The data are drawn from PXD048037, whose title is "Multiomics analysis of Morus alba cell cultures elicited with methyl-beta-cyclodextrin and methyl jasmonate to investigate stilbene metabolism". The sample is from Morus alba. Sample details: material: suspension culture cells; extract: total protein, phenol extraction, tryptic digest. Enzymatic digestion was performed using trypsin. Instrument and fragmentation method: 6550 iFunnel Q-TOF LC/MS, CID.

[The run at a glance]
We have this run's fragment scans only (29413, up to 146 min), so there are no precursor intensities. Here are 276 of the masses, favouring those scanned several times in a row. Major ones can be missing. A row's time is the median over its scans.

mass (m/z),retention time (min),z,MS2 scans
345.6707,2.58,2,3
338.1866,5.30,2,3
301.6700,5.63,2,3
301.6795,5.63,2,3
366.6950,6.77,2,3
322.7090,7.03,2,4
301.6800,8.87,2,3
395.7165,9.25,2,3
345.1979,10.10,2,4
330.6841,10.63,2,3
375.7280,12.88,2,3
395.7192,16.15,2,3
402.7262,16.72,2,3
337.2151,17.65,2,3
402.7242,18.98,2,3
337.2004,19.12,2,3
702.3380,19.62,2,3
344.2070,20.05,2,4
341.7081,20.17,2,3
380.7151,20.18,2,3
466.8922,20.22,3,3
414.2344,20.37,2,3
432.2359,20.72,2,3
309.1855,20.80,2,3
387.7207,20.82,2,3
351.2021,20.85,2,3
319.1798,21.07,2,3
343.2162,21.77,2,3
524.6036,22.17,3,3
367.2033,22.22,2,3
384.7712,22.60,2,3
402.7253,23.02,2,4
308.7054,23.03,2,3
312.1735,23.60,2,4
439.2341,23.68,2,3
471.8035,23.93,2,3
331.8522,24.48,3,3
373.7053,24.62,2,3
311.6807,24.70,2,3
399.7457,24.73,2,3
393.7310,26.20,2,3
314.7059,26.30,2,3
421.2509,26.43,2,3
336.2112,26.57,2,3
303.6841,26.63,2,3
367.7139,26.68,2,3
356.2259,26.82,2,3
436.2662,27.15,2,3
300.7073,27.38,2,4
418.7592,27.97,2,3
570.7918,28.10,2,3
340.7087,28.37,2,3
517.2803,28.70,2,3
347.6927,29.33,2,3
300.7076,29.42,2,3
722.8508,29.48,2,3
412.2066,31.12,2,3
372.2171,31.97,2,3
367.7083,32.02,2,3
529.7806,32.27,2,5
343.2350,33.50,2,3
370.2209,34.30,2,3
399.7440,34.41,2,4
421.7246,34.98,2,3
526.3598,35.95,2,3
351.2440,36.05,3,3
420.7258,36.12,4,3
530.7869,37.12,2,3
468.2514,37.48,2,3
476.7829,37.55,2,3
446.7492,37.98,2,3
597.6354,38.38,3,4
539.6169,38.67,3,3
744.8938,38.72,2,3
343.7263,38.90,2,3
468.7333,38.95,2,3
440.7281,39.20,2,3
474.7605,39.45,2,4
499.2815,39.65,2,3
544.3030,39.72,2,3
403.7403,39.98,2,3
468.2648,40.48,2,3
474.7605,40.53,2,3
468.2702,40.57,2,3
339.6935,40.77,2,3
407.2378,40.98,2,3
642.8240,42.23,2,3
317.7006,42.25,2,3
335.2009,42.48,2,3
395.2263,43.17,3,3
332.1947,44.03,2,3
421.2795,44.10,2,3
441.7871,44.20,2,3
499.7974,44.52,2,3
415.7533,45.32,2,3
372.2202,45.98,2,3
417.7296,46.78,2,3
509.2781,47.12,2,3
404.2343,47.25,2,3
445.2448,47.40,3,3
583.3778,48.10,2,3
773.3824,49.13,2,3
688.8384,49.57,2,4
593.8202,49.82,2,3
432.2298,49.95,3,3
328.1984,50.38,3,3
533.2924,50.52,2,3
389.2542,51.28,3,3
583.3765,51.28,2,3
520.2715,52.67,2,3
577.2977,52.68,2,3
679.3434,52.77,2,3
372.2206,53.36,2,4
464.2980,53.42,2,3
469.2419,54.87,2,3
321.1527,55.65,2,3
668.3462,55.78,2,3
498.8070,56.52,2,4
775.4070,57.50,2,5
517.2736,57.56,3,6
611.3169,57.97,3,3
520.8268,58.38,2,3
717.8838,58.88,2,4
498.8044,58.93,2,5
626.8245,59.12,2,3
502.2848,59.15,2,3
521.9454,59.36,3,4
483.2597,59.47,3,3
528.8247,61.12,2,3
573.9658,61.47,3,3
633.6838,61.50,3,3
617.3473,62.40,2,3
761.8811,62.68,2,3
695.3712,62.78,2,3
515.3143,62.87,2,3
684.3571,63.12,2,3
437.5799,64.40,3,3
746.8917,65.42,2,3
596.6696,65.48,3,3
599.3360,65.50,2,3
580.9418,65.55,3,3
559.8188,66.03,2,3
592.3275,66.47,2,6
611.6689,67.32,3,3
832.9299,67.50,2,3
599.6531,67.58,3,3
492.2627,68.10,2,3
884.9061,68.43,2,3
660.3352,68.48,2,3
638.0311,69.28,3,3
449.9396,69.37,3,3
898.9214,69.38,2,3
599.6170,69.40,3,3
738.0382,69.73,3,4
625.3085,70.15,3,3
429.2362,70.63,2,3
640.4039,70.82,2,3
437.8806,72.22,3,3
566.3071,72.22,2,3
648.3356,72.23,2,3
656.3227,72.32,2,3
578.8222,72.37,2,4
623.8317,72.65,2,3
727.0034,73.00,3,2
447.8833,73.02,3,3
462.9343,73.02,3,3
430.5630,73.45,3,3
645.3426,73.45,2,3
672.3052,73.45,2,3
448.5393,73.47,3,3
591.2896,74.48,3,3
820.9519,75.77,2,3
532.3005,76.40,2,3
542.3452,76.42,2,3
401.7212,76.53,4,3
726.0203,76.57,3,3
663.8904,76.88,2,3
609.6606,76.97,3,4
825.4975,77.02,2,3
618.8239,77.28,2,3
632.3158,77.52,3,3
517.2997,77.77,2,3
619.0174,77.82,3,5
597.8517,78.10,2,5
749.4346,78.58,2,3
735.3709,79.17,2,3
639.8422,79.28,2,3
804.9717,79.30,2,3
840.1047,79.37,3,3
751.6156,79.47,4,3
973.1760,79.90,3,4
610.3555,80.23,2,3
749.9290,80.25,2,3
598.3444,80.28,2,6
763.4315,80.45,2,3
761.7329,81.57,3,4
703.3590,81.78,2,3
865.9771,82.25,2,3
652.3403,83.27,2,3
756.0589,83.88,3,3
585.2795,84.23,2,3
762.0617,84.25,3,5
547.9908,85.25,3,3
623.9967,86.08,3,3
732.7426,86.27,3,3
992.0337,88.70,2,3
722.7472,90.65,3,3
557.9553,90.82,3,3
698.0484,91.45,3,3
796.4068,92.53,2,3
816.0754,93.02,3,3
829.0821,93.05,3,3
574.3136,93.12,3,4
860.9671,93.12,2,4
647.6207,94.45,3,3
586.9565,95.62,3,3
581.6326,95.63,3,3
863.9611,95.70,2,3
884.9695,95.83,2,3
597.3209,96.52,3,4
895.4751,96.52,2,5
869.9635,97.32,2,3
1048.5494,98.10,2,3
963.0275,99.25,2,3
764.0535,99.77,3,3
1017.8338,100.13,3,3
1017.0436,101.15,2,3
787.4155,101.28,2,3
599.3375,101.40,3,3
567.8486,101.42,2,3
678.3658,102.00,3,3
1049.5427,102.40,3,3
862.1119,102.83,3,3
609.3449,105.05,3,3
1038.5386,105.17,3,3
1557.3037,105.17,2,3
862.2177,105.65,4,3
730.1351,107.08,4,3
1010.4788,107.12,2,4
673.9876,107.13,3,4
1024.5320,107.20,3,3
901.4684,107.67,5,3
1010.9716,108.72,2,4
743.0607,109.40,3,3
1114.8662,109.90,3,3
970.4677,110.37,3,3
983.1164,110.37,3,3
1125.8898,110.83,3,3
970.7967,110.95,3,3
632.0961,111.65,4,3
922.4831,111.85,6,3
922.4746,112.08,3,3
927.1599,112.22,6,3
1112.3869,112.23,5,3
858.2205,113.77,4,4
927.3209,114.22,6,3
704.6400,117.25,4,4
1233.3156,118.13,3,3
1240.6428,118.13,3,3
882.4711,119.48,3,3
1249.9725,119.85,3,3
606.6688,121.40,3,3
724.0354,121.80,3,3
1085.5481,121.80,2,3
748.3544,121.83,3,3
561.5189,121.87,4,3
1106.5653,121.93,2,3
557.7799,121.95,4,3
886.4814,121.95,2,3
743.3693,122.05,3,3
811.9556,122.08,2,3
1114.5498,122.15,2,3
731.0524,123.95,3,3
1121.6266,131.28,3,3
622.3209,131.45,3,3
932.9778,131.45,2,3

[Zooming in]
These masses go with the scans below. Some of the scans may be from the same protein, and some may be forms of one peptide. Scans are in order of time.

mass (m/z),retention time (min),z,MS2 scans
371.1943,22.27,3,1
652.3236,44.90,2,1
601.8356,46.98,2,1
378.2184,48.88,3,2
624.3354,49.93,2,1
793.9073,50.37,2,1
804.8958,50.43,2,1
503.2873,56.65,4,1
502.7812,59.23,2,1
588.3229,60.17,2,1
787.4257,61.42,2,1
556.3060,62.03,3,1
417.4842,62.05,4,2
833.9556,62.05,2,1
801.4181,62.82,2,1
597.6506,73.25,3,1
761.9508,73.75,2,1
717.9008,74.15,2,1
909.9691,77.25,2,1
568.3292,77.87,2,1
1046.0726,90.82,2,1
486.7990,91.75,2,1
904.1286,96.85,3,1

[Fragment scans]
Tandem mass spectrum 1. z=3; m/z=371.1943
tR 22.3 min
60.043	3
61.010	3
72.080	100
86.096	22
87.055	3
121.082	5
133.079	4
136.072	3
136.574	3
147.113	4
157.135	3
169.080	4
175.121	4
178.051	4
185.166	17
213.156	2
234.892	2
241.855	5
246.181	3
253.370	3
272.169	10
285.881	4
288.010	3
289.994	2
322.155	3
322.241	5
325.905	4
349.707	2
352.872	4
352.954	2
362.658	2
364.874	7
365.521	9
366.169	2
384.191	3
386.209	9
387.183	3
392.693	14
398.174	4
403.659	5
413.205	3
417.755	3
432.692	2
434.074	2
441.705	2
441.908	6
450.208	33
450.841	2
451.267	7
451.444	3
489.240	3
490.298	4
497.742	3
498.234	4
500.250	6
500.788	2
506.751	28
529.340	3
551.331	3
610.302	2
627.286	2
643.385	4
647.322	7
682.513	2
Annotation: imm. V (72.08), y7(2+) (450.21), y8(2+) (506.75), imm. L/I (86.10), a2 (185.17), y6(2+) (392.69), y2 (272.17), p-17(3+) (365.52), y3 (386.21), y5 (647.32), y4 (500.25), y8-17(2+) (498.23), y1 (175.12), y8-18(2+) (497.74), imm. N (87.06), b2 (213.16), y7-17(2+) (441.71)
Likeliest peptide: VIDHFNNPR (prob. 99%)

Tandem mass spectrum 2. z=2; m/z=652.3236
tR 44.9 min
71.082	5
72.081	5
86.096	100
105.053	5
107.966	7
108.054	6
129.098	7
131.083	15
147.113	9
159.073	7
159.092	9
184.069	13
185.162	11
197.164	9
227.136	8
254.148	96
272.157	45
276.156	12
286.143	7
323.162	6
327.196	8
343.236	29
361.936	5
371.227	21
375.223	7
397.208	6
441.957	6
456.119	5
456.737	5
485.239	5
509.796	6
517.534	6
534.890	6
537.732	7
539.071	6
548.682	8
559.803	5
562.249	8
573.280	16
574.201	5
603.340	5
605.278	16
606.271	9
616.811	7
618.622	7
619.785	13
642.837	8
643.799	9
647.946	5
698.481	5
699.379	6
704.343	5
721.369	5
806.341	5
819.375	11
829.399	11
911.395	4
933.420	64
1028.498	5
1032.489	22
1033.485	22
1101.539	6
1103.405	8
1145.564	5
Annotation: imm. L/I (86.10), b3-18 (254.15), y8 (933.42), b3 (272.16), a4 (343.24), y9 M+1 (1033.49), y9 (1032.49), b4 (371.23), y10(2+) (573.28), y5 (605.28), a2 (131.08), y2 (276.16), y7 (819.38), y1 (147.11), p-17(2+) (643.80), y11(2+) (616.81), b2 (159.07), y3 (375.22), b7 (699.38), imm. V (72.08), y10 (1145.56), b10 (1028.50), y6 (704.34), b9-18 (911.40)
Likeliest peptide: ASLVNDVDDVEK (prob. 99%)

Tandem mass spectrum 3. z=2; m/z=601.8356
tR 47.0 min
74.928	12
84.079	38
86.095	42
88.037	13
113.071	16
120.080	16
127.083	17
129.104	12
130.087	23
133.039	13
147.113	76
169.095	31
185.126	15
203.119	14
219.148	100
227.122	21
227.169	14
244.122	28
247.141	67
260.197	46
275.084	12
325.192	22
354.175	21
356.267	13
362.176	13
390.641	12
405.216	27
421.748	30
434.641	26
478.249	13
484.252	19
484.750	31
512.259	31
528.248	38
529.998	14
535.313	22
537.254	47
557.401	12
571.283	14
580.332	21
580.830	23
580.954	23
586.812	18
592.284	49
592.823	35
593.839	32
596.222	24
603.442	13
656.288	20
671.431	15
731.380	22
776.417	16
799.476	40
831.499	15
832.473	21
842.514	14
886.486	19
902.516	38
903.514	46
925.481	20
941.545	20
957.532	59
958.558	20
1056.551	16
Annotation: y1 (147.11), y2 (260.20), imm. L/I (86.10), y8 (902.52), p-18(2+) (592.82), y1-17 (130.09), b3-18 (354.18), b9 (1056.55), y1-18 (129.10), y5 (557.40)
Likeliest peptide: EK[Carbamyl]AC[Carbamidomethyl]NALLLK (prob. 40%)

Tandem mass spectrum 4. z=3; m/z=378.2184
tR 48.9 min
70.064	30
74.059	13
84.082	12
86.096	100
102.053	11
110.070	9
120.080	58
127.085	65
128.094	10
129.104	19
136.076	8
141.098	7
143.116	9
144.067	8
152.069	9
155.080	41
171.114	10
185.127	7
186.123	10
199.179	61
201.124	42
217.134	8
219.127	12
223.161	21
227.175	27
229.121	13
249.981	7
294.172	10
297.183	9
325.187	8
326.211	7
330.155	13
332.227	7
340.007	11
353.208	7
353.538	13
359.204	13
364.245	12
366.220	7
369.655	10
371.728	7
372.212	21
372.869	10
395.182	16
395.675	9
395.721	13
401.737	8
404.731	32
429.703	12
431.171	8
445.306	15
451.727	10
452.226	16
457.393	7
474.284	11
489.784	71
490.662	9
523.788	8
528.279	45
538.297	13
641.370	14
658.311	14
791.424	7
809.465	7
Annotation: imm. L/I (86.10), y9(2+) (489.78), a2 (127.09), imm. F (120.08), b2 (155.08), y7(2+) (404.73), imm. P (70.06), p-18(3+) (372.21), y4(2+) (223.16), y4 (445.31), y1(2+) (74.06), y7-18(2+) (395.72), imm. K-17 (84.08), imm. E (102.05), internal GL (171.11), internal GK (186.12), internal GL-28 (143.12), b4 (325.19), y3 (332.23), y7-17 (791.42)
Likeliest peptide: GPGLFSEIGKK (prob. 85%)

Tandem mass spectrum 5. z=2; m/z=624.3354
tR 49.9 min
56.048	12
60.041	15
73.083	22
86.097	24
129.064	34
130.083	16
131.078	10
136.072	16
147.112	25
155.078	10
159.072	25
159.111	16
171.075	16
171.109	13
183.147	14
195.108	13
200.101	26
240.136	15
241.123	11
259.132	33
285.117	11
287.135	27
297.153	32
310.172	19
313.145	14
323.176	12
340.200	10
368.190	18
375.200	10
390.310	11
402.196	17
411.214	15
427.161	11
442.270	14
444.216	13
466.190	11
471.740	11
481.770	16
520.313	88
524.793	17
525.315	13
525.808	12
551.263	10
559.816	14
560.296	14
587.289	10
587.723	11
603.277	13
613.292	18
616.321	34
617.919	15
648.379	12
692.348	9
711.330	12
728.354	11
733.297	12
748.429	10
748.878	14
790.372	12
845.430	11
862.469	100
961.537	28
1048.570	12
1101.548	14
Annotation: y7 (862.47), y4 (520.31), b2 (129.06), y8 (961.54), b4 (287.14), b3 (200.10), y1 (147.11), imm. L/I (86.10), y2 (310.17), b5-18 (368.19), y9(2+) (524.79), y10(2+) (560.30), b11 (1101.55), b8-17 (711.33), y9 (1048.57), b8 (728.35), y7-17 (845.43), y6 (748.43)
Likeliest peptide: AGASVNN[Deamidated]IPLYK (prob. 65%); else AGASVN[Deamidated]NIPLYK (prob. 25%)

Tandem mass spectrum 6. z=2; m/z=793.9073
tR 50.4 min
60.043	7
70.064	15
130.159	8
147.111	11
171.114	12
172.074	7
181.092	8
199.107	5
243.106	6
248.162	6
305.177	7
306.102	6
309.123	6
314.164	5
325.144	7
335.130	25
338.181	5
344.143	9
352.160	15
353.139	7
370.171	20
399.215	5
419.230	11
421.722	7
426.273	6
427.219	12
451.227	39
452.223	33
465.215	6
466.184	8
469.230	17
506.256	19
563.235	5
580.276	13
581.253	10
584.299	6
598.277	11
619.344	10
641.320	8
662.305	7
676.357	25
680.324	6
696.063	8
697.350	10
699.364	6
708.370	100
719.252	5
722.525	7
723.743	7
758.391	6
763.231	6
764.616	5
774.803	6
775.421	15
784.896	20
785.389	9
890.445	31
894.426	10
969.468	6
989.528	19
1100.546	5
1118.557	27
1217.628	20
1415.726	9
Annotation: y14(2+) (708.37), b5-18 (451.23), b5-17 (452.22), y9 (890.45), y11 (1118.56), y7 (676.36), p-18(2+) (784.90), b4 (370.17), y12 (1217.63), y10 (989.53), y5 (506.26), b5 (469.23), imm. P (70.06), b4-18 (352.16), y8 (775.42), b6-18 (580.28), internal GL (171.11), internal PTVE (427.22), y4 (419.23), y1 (147.11), b6 (598.28), y6 (619.34), b6-17 (581.25), b9-17 (894.43), b7 (697.35), y14 (1415.73), p-17(2+) (785.39), internal EVD (344.14), b4-17 (353.14), b2 (172.07), imm. S (60.04), y3 (305.18), y14-18(2+) (699.36), y8-17 (758.39), y2 (248.16), b7-17 (680.32), internal PT (199.11), y11-18 (1100.55)
Likeliest peptide: GNPTVEVDVGLSNGTK (prob. 99%)

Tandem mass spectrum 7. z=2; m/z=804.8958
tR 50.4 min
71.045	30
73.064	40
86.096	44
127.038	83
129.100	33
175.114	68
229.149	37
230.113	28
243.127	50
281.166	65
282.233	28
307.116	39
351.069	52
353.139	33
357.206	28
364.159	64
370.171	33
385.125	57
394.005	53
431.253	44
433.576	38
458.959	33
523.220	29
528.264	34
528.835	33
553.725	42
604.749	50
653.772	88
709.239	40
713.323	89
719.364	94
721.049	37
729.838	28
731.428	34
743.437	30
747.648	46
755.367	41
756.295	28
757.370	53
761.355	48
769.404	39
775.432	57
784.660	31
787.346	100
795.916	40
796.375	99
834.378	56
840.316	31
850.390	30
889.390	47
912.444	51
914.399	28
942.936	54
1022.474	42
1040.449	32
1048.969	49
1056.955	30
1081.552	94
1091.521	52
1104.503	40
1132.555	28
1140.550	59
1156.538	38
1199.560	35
Annotation: p-17(2+) (796.38), y14(2+) (719.36), y11 (1140.55), y8 (775.43), imm. L/I (86.10), b4-17 (353.14), b4 (370.17)
Likeliest peptide: GNPTVEVDVGLSNGTK, carrying a sodium ion in place of a proton (+21.982 Da) at an undetermined site (prob. 40%)

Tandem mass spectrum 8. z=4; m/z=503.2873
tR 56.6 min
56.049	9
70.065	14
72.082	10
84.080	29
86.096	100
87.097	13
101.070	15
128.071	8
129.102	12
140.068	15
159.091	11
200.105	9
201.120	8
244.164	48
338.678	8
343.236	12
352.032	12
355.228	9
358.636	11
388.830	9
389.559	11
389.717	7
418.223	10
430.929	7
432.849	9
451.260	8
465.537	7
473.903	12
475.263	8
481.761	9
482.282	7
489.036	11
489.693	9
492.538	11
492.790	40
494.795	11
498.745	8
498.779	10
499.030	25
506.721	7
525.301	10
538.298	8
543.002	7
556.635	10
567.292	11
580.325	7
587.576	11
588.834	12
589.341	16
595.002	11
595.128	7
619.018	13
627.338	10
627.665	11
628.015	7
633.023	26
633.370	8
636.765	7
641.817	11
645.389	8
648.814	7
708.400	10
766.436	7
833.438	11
Annotation: imm. L/I (86.10), y2 (244.16), imm. K-17 (84.08), y17(3+) (633.02), p-17(4+) (499.03), y11(2+) M+1 (589.34), imm. Q (101.07), imm. P (70.07), y1-18 (129.10), y11(2+) (588.83), y3 (343.24), y16(3+) (595.00), imm. V (72.08), b15(3+) (556.64), p-18(4+) (498.78), y6 (708.40), b9(2+) (481.76), y12(2+) (645.39), y14(2+) (766.44), y11-17(2+) (580.33)
Likeliest peptide: LNNHAK[Carbamyl]LGAVLQHEVVPK (prob. 70%); else [Carbamyl]-LNNHAKLGAVLQHEVVPK (prob. 10%)

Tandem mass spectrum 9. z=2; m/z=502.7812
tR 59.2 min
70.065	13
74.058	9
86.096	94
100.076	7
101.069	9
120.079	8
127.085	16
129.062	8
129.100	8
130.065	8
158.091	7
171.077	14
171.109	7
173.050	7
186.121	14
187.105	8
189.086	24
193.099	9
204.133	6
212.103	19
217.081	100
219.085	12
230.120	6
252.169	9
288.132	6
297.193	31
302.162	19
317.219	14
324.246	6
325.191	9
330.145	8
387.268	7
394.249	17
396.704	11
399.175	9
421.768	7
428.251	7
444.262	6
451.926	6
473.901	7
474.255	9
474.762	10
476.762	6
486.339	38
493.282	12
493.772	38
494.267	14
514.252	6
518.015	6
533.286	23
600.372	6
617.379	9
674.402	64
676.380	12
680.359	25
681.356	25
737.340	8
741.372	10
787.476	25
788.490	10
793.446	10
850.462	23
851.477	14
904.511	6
Annotation: imm. L/I (86.10), p-18(2+) (493.77), a4 (297.19), y6 (680.36), y8 (850.46), y5 (533.29), b3 (212.10), a2 (127.09), y2-18 (186.12), y3 (317.22), p-17(2+) (494.27), imm. P (70.07), y7 (793.45), y9(2+) M+1 (474.76), y9(2+) (474.26), b4 (325.19), y1-18 (129.10), imm. F (120.08), y2-17 (187.11), y4-18 (428.25), y2 (204.13)
Likeliest peptide: GPGLFSEIGK (prob. 90%)
Probably co-isolated: TDIGMVVIR (2+), giving b2 (217.08), y3 (387.27), y4 (486.34), y5 (617.38), y6 (674.40)

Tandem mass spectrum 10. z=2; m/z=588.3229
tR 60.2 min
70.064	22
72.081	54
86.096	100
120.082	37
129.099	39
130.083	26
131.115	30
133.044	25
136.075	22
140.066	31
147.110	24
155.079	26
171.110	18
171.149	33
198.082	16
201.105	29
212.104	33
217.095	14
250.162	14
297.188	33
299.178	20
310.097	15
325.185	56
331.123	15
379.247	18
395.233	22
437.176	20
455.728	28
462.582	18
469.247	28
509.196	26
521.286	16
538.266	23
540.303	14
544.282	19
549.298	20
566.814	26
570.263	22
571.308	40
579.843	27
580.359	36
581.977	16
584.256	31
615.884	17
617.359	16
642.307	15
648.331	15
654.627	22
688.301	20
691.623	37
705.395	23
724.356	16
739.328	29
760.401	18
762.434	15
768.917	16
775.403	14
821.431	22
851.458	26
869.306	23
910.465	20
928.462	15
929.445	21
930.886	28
Annotation: nothing assigned
Likeliest peptide: none found

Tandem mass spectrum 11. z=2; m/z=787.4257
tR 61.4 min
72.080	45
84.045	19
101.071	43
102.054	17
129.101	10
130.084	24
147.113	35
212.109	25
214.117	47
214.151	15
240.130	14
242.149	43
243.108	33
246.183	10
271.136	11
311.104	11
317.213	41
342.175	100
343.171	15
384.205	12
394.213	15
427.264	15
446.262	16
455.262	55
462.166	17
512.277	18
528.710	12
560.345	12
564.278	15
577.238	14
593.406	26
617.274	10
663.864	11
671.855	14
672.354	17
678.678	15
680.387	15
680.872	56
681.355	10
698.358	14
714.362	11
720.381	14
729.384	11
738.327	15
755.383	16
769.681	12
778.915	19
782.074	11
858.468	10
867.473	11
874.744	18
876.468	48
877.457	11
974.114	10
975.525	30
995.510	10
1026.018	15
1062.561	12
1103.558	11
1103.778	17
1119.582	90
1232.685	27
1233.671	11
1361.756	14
Annotation: b3 (342.18), y11 (1119.58), y13(2+) (680.87), b4 (455.26), y8 (876.47), b2 (214.12), imm. V (72.08), imm. Q (101.07), internal QI (242.15), y3 (317.21), y1 (147.11), internal NQ (243.11), y9 (975.53), y12 (1232.69), y1-17 (130.08), p-17(2+) (778.92), imm. E-18 (84.05), b5 (512.28), imm. E (102.05), y13-17(2+) (672.35), y4 (446.26), a4 (427.26), y13-18(2+) (671.86), y10 (1062.56), y14-17(2+) (729.38), y2 (246.18), y1-18 (129.10), b7-17 (681.36), y8-18 (858.47)
Likeliest peptide: VNQIGSVTESIEAVK (prob. 99%)

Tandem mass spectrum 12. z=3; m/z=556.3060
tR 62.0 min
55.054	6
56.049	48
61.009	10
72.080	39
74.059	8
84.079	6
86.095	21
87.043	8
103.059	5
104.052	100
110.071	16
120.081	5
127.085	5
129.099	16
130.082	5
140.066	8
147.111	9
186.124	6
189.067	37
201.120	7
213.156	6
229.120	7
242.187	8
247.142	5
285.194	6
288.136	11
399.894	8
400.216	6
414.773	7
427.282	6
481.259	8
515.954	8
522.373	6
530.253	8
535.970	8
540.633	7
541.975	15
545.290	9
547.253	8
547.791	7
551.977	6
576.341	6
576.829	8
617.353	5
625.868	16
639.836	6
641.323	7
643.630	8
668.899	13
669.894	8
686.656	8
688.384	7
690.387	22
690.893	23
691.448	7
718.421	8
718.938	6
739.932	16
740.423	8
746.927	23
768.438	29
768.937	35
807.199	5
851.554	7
Annotation: imm. M (104.05), imm. V (72.08), b2 (189.07), y13(2+) M+1 (768.94), y13(2+) (768.44), y11(2+) M+1 (690.89), y11(2+) (690.39), imm. L/I (86.10), imm. H (110.07), y12(2+) (739.93), y10(2+) (625.87), b3 (288.14), y1 (147.11), y2-18 (242.19), y1(2+) (74.06), y7 (851.55), imm. K-17 (84.08), y9(2+) (576.34), y10-17(2+) (617.35)
Likeliest peptide: MGVEVYHHLK[Carbamyl]AVIK (prob. 75%)

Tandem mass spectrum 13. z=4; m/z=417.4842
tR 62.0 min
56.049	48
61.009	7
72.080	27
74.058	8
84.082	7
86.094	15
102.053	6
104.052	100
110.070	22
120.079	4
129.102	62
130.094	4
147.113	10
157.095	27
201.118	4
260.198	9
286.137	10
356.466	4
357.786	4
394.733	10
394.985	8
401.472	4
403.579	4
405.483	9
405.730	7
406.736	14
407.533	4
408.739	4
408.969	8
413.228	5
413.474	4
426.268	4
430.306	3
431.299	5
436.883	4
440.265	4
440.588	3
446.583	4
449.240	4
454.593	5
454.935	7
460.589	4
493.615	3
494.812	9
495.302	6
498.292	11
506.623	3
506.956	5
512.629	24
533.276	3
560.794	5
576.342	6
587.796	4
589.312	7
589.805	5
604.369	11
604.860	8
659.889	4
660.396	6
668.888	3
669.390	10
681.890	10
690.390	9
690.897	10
Annotation: imm. M (104.05), y1-18 (129.10), imm. V (72.08), y13(3+) (512.63), imm. H (110.07), imm. L/I (86.09), y11-17(2+) (681.89), y11(2+) M+1 (690.90), y1 (147.11), y2 (260.20), y11(2+) (690.39), y8(2+) (494.81), imm. K-17 (84.08), y9(2+) (576.34), p-17(4+) (413.23), b11(3+) (436.88), y4 (430.31), y12(3+) (493.62)
Likeliest peptide: MGVEVYHHLK[Carbamyl]AVIK (prob. 65%); else [Carbamyl]-MGVEVYHHLKAVIK (prob. 20%)

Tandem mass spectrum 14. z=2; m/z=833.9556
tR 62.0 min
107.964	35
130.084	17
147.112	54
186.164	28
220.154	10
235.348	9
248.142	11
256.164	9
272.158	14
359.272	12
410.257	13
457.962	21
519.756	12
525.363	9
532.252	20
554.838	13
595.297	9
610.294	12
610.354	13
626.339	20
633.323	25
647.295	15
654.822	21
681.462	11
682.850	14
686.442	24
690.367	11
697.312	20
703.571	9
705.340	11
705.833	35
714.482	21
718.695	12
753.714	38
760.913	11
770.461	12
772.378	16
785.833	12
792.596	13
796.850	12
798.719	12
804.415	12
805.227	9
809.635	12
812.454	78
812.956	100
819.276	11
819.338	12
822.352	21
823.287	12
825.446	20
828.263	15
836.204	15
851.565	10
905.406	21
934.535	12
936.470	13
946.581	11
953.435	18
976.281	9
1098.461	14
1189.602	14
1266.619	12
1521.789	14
Annotation: nothing assigned
Likeliest peptide: no reliable match

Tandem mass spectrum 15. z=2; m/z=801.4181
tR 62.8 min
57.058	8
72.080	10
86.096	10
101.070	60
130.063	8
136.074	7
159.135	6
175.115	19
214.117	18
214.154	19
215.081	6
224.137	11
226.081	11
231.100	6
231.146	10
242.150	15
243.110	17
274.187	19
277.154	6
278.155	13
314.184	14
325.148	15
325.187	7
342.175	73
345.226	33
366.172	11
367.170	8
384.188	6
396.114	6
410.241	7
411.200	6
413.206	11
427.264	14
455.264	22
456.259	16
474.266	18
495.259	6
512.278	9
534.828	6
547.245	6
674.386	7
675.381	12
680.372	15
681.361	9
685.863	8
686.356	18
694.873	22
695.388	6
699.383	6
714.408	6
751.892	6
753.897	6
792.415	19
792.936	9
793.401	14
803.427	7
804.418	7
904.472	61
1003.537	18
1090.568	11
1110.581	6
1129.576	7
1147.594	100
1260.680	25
Relative to scan 11, this peptide measures about 27.98 Da heavier. Shared peaks include scan 11's b2, b3, b4 and b5. Shifted by that mass, divided by the ion's charge: that scan's y8 to 904.47, y10 to 1090.57, y12 to 1260.68, y13(2+) to 694.87.
Annotation: y11 (1147.59), b3 (342.18), y8 (904.47), imm. Q (101.07), y12 (1260.68), y13(2+) (694.87), b4 (455.26), p-18(2+) (792.42), y9 (1003.54), y13-17(2+) (686.36), b2 (214.12), internal NQ (243.11), b7-18 (680.37), b3-17 (325.15), internal QI (242.15), a3 (314.18), y10 (1090.57), imm. V (72.08), imm. L/I (86.10), b7-17 (681.36), b5 (512.28), y13-18(2+) (685.86), y11-18 (1129.58), y7 (803.43), y6 (674.39), y14(2+) (751.89), b5-17 (495.26), internal TE (231.10)
Likeliest peptide: VNQIGSVTES[Formyl]IEAVK (prob. 55%)

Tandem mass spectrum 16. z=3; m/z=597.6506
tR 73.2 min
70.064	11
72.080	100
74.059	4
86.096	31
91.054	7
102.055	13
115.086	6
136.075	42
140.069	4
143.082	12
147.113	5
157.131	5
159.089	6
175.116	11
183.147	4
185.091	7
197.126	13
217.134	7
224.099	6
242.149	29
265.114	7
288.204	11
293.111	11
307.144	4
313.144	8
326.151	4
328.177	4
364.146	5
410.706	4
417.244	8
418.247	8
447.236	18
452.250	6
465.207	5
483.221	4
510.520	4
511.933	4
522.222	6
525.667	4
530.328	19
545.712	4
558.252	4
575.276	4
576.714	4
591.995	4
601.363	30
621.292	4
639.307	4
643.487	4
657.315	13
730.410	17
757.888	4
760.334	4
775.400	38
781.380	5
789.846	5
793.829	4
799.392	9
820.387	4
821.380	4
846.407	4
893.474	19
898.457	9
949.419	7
Annotation: imm. V (72.08), imm. Y (136.08), y15(2+) (775.40), imm. L/I (86.10), y5 (601.36), b3 (242.15), y4 (530.33), y7 (893.47), y7(2+) (447.24), y6 (730.41), internal VP (197.13), imm. E (102.06), b2 (143.08), imm. P (70.06), internal YE (293.11), y2 (288.20), y1 (175.12), b10 (799.39), b11 (898.46), y3 (417.24), internal PS (185.09), a2 (115.09), b10-18 (781.38), imm. T (74.06)
Likeliest peptide: AAVPSGASTGVYEALELR (prob. 99%)

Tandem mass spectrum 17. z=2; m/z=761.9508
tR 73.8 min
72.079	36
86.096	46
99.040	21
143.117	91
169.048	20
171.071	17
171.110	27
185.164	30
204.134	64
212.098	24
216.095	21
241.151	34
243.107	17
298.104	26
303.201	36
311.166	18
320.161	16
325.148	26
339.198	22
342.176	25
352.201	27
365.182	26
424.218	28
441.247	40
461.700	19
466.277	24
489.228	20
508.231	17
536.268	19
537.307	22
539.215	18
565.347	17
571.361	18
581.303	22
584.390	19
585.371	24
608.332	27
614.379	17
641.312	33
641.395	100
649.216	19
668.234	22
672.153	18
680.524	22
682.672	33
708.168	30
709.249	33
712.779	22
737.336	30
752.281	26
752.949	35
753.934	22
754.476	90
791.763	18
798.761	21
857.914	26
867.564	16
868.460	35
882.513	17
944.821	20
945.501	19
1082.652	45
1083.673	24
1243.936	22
Annotation: y7 (641.40), a2 (143.12), y8 (754.48), y2 (204.13), imm. L/I (86.10), y11 (1082.65), b5 (441.25), y3 (303.20), imm. V (72.08), p-18(2+) (752.95), b5-17 (424.22), b2 (171.11), b4-17 (325.15), b4 (342.18), internal IGPA (339.20), y9 (867.56)
Likeliest peptide: AVGNVNTIIGPALVGK (prob. 99%)

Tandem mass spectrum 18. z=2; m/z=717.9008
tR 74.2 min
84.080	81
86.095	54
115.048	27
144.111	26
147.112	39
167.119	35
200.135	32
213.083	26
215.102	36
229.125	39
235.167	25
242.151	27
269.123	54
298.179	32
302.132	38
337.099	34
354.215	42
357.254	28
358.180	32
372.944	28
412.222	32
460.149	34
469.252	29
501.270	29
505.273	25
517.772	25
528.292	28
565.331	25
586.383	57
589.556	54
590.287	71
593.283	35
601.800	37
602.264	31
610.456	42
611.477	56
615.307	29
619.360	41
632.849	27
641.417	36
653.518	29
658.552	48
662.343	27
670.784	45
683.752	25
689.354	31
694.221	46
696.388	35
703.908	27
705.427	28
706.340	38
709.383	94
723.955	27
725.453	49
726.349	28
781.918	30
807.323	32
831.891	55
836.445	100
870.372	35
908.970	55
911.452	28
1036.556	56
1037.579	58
Annotation: nothing assigned
Likeliest peptide: unknown

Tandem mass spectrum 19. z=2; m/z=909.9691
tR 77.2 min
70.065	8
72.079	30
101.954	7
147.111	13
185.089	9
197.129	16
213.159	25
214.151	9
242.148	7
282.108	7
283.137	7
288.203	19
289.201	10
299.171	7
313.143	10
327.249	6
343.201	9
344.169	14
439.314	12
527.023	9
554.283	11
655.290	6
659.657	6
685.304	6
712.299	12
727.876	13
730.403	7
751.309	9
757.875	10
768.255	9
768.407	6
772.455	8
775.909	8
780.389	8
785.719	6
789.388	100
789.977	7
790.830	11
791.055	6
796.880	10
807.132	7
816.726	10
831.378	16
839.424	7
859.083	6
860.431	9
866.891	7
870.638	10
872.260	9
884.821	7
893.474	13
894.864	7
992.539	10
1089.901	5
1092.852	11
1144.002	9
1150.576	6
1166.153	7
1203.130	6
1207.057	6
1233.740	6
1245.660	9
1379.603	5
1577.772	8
Annotation: y15(2+) (789.39), imm. V (72.08), y2 (288.20), y7 (893.47), b7 (554.28), y8 (992.54), a3 (214.15), y15 (1577.77), y15-18(2+) (780.39), imm. P (70.07), b3 (242.15), y6 (730.40)
Likeliest peptide: AAVPSGAS[Formyl]TGVYEALELR (prob. 25%); else AAVPSGAST[Formyl]GVYEALELR (prob. 10%)

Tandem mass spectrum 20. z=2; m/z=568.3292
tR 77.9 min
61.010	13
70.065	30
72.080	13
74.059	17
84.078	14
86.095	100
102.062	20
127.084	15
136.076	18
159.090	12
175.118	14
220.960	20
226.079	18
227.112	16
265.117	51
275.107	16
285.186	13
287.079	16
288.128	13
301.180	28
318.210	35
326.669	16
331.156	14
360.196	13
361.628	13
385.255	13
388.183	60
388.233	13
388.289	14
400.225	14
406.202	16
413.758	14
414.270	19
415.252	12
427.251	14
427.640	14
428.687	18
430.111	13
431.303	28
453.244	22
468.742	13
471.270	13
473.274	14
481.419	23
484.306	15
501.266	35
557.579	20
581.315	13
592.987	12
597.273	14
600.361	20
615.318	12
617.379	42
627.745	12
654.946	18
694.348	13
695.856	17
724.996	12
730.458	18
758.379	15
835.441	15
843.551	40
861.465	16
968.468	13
Annotation: imm. L/I (86.10), b3-18 (388.18), a2 (265.12), y4 (617.38), y6 (843.55), y2 (318.21), b4-18 (501.27), y3 (431.30), y4-17 (600.36), y3-17 (414.27), y5 (730.46), imm. Y (136.08), b2-18 (275.11), b3 (406.20), y6-17(2+) (413.76), imm. W (159.09)
Likeliest peptide: EYLLWLKK[Carbamyl] (prob. 80%); else EYLLWLK[Carbamyl]K (prob. 10%)

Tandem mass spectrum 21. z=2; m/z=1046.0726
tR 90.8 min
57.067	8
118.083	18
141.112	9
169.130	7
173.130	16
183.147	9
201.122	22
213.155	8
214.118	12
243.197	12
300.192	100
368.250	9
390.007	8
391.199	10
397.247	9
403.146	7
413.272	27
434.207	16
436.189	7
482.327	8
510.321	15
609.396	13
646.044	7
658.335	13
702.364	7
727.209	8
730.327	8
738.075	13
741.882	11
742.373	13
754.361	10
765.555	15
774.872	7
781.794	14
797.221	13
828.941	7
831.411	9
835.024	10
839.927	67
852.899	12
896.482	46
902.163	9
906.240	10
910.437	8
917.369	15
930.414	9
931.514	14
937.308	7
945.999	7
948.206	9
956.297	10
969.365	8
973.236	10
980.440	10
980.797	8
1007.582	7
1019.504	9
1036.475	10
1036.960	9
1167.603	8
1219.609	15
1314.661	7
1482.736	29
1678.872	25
Annotation: b3 (300.19), y17(2+) (839.93), y18(2+) (896.48), y15 (1482.74), b4 (413.27), y17 (1678.87), b2 (201.12), a2 (173.13), b5 (510.32), b6 (609.40), internal NV (214.12), y15(2+) (741.88), y17-17(2+) (831.41), y12 (1167.60), y13 (1314.66), y19(2+) (946.00)
Likeliest peptide: SLVLPVPAFNVINGGSHAGNK (prob. 90%)

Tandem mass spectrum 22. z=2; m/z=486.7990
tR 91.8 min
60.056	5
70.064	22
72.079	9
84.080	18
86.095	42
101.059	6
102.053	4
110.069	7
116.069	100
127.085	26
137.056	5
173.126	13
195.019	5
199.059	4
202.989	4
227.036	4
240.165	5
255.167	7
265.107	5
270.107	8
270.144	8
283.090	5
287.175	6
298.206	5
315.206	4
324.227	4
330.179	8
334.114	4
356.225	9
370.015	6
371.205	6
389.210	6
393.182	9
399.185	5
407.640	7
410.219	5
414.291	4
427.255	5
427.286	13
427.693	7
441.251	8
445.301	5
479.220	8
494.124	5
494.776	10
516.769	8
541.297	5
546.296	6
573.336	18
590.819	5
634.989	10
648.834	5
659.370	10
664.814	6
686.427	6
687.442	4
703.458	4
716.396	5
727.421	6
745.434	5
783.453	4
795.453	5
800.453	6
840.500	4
Annotation: y1 (116.07), imm. L/I (86.10), imm. P (70.06), b6 (573.34), y2-17 (270.14), y2 (287.18), b4-18 (371.21), b7 (686.43), b8-17 (840.50)
Likeliest peptide: FGLAIALK[Carbamyl]P (prob. 30%)

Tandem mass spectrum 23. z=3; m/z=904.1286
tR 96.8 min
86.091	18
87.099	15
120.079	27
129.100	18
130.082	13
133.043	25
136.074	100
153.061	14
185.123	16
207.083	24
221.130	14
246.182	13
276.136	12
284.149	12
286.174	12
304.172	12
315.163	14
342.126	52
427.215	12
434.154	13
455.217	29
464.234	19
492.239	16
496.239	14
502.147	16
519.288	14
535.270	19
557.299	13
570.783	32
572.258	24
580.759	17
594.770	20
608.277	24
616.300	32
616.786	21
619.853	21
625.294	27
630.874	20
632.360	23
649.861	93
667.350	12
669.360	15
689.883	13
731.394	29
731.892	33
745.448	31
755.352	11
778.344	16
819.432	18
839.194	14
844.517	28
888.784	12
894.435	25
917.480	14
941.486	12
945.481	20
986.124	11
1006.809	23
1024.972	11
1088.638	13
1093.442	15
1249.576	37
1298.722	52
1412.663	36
Annotation: imm. Y (136.07), y12(2+) (649.86), y12 (1298.72), b12 (1249.58), b13 (1412.66), y13(2+) M+1 (731.89), b12-18(2+) (616.30), y7 (745.45), internal PDEI (455.22), y13(2+) (731.39), y8 (844.52), b12(2+) (625.29), imm. F (120.08), imm. C(cam) (133.04), y6 (632.36), b12-17(2+) (616.79), b7 (669.36), b9 (917.48), y2 (246.18), b14(2+) (755.35)
Likeliest peptide: KGGPSLEFTC[Carbamidomethyl]TAYPDEIVIDSLAVK (prob. 90%)

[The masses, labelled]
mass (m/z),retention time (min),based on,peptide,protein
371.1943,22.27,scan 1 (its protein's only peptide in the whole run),VIDHFNNPR,Iron-sulfur cluster assembly protein (W9RQC1) (rests on one peptide)
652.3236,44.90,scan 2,ASLVNDVDDVEK,inorganic diphosphatase (W9QRG5)
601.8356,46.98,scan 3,EK[Carbamyl]AC[Carbamidomethyl]NALLLK (only a guess),"a variant or close relative of phosphopyruvate hydratase (W9RDF9), if the peptide is right"
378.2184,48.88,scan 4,GPGLFSEIGKK,Mitochondrial outer membrane protein porin 2 (W9RIY9)
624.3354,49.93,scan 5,AGASVNN[Deamidated]IPLYK (site uncertain),phosphopyruvate hydratase (W9RDF9)
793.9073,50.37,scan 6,GNPTVEVDVGLSNGTK,phosphopyruvate hydratase (W9RDF9)
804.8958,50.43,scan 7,"GNPTVEVDVGLSNGTK plus a sodium ion in place of a proton (+21.982 Da), site not determined (only a guess)","phosphopyruvate hydratase (W9RDF9), if the peptide is right"
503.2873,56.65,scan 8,LNNHAK[Carbamyl]LGAVLQHEVVPK (uncertain),"Mitochondrial outer membrane protein porin 2 (W9RIY9), if the peptide is right"
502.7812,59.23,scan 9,GPGLFSEIGK,Mitochondrial outer membrane protein porin 2 (W9RIY9)
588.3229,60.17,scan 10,no label,-
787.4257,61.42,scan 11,VNQIGSVTESIEAVK,a variant or close relative of phosphopyruvate hydratase (W9RDF9)
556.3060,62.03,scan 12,MGVEVYHHLK[Carbamyl]AVIK (uncertain),"phosphopyruvate hydratase (W9RDF9), if the peptide is right"
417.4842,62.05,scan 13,MGVEVYHHLK[Carbamyl]AVIK (site uncertain),phosphopyruvate hydratase (W9RDF9)
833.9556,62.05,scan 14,no label,-
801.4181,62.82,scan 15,VNQIGSVTES[Formyl]IEAVK (uncertain),"a variant or close relative of phosphopyruvate hydratase (W9RDF9), if the peptide is right"
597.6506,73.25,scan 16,AAVPSGASTGVYEALELR,phosphopyruvate hydratase (W9RDF9)
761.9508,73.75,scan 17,AVGNVNTIIGPALVGK,a variant or close relative of phosphopyruvate hydratase (W9RDF9)
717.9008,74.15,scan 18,no label,-
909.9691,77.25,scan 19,AAVPSGAS[Formyl]TGVYEALELR (only a guess),"phosphopyruvate hydratase (W9RDF9), if the peptide is right"
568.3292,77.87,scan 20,EYLLWLKK[Carbamyl] (site uncertain),Mitochondrial glycoprotein (W9S1Z5)
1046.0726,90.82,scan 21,SLVLPVPAFNVINGGSHAGNK,phosphopyruvate hydratase (W9RDF9)
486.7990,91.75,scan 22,FGLAIALK[Carbamyl]P (only a guess),"Mitochondrial outer membrane protein porin 2 (W9RIY9), if the peptide is right"
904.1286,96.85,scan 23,KGGPSLEFTC[Carbamidomethyl]TAYPDEIVIDSLAVK,Mitochondrial glycoprotein (W9S1Z5)

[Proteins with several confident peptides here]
- Scans 4 and 9: 2 peptides of Mitochondrial outer membrane protein porin 2 (L484_009397, W9RIY9, Morus notabilis). These scans cover residues 4-14 of its 276 residues. Scans 8 and 22 may belong here too.
- Scans 5, 6, 11, 13, 16, 17 and 21: 7 peptides of phosphopyruvate hydratase (L484_003561, W9RDF9, Morus notabilis) or of its close relatives. Scans 3, 7, 12, 15 and 19 may belong here too.
- Scans 20 and 23: 2 peptides of Mitochondrial glycoprotein (L484_009891, W9S1Z5, Morus notabilis). These scans cover residues 166-190 and 244-251 of its 258 residues.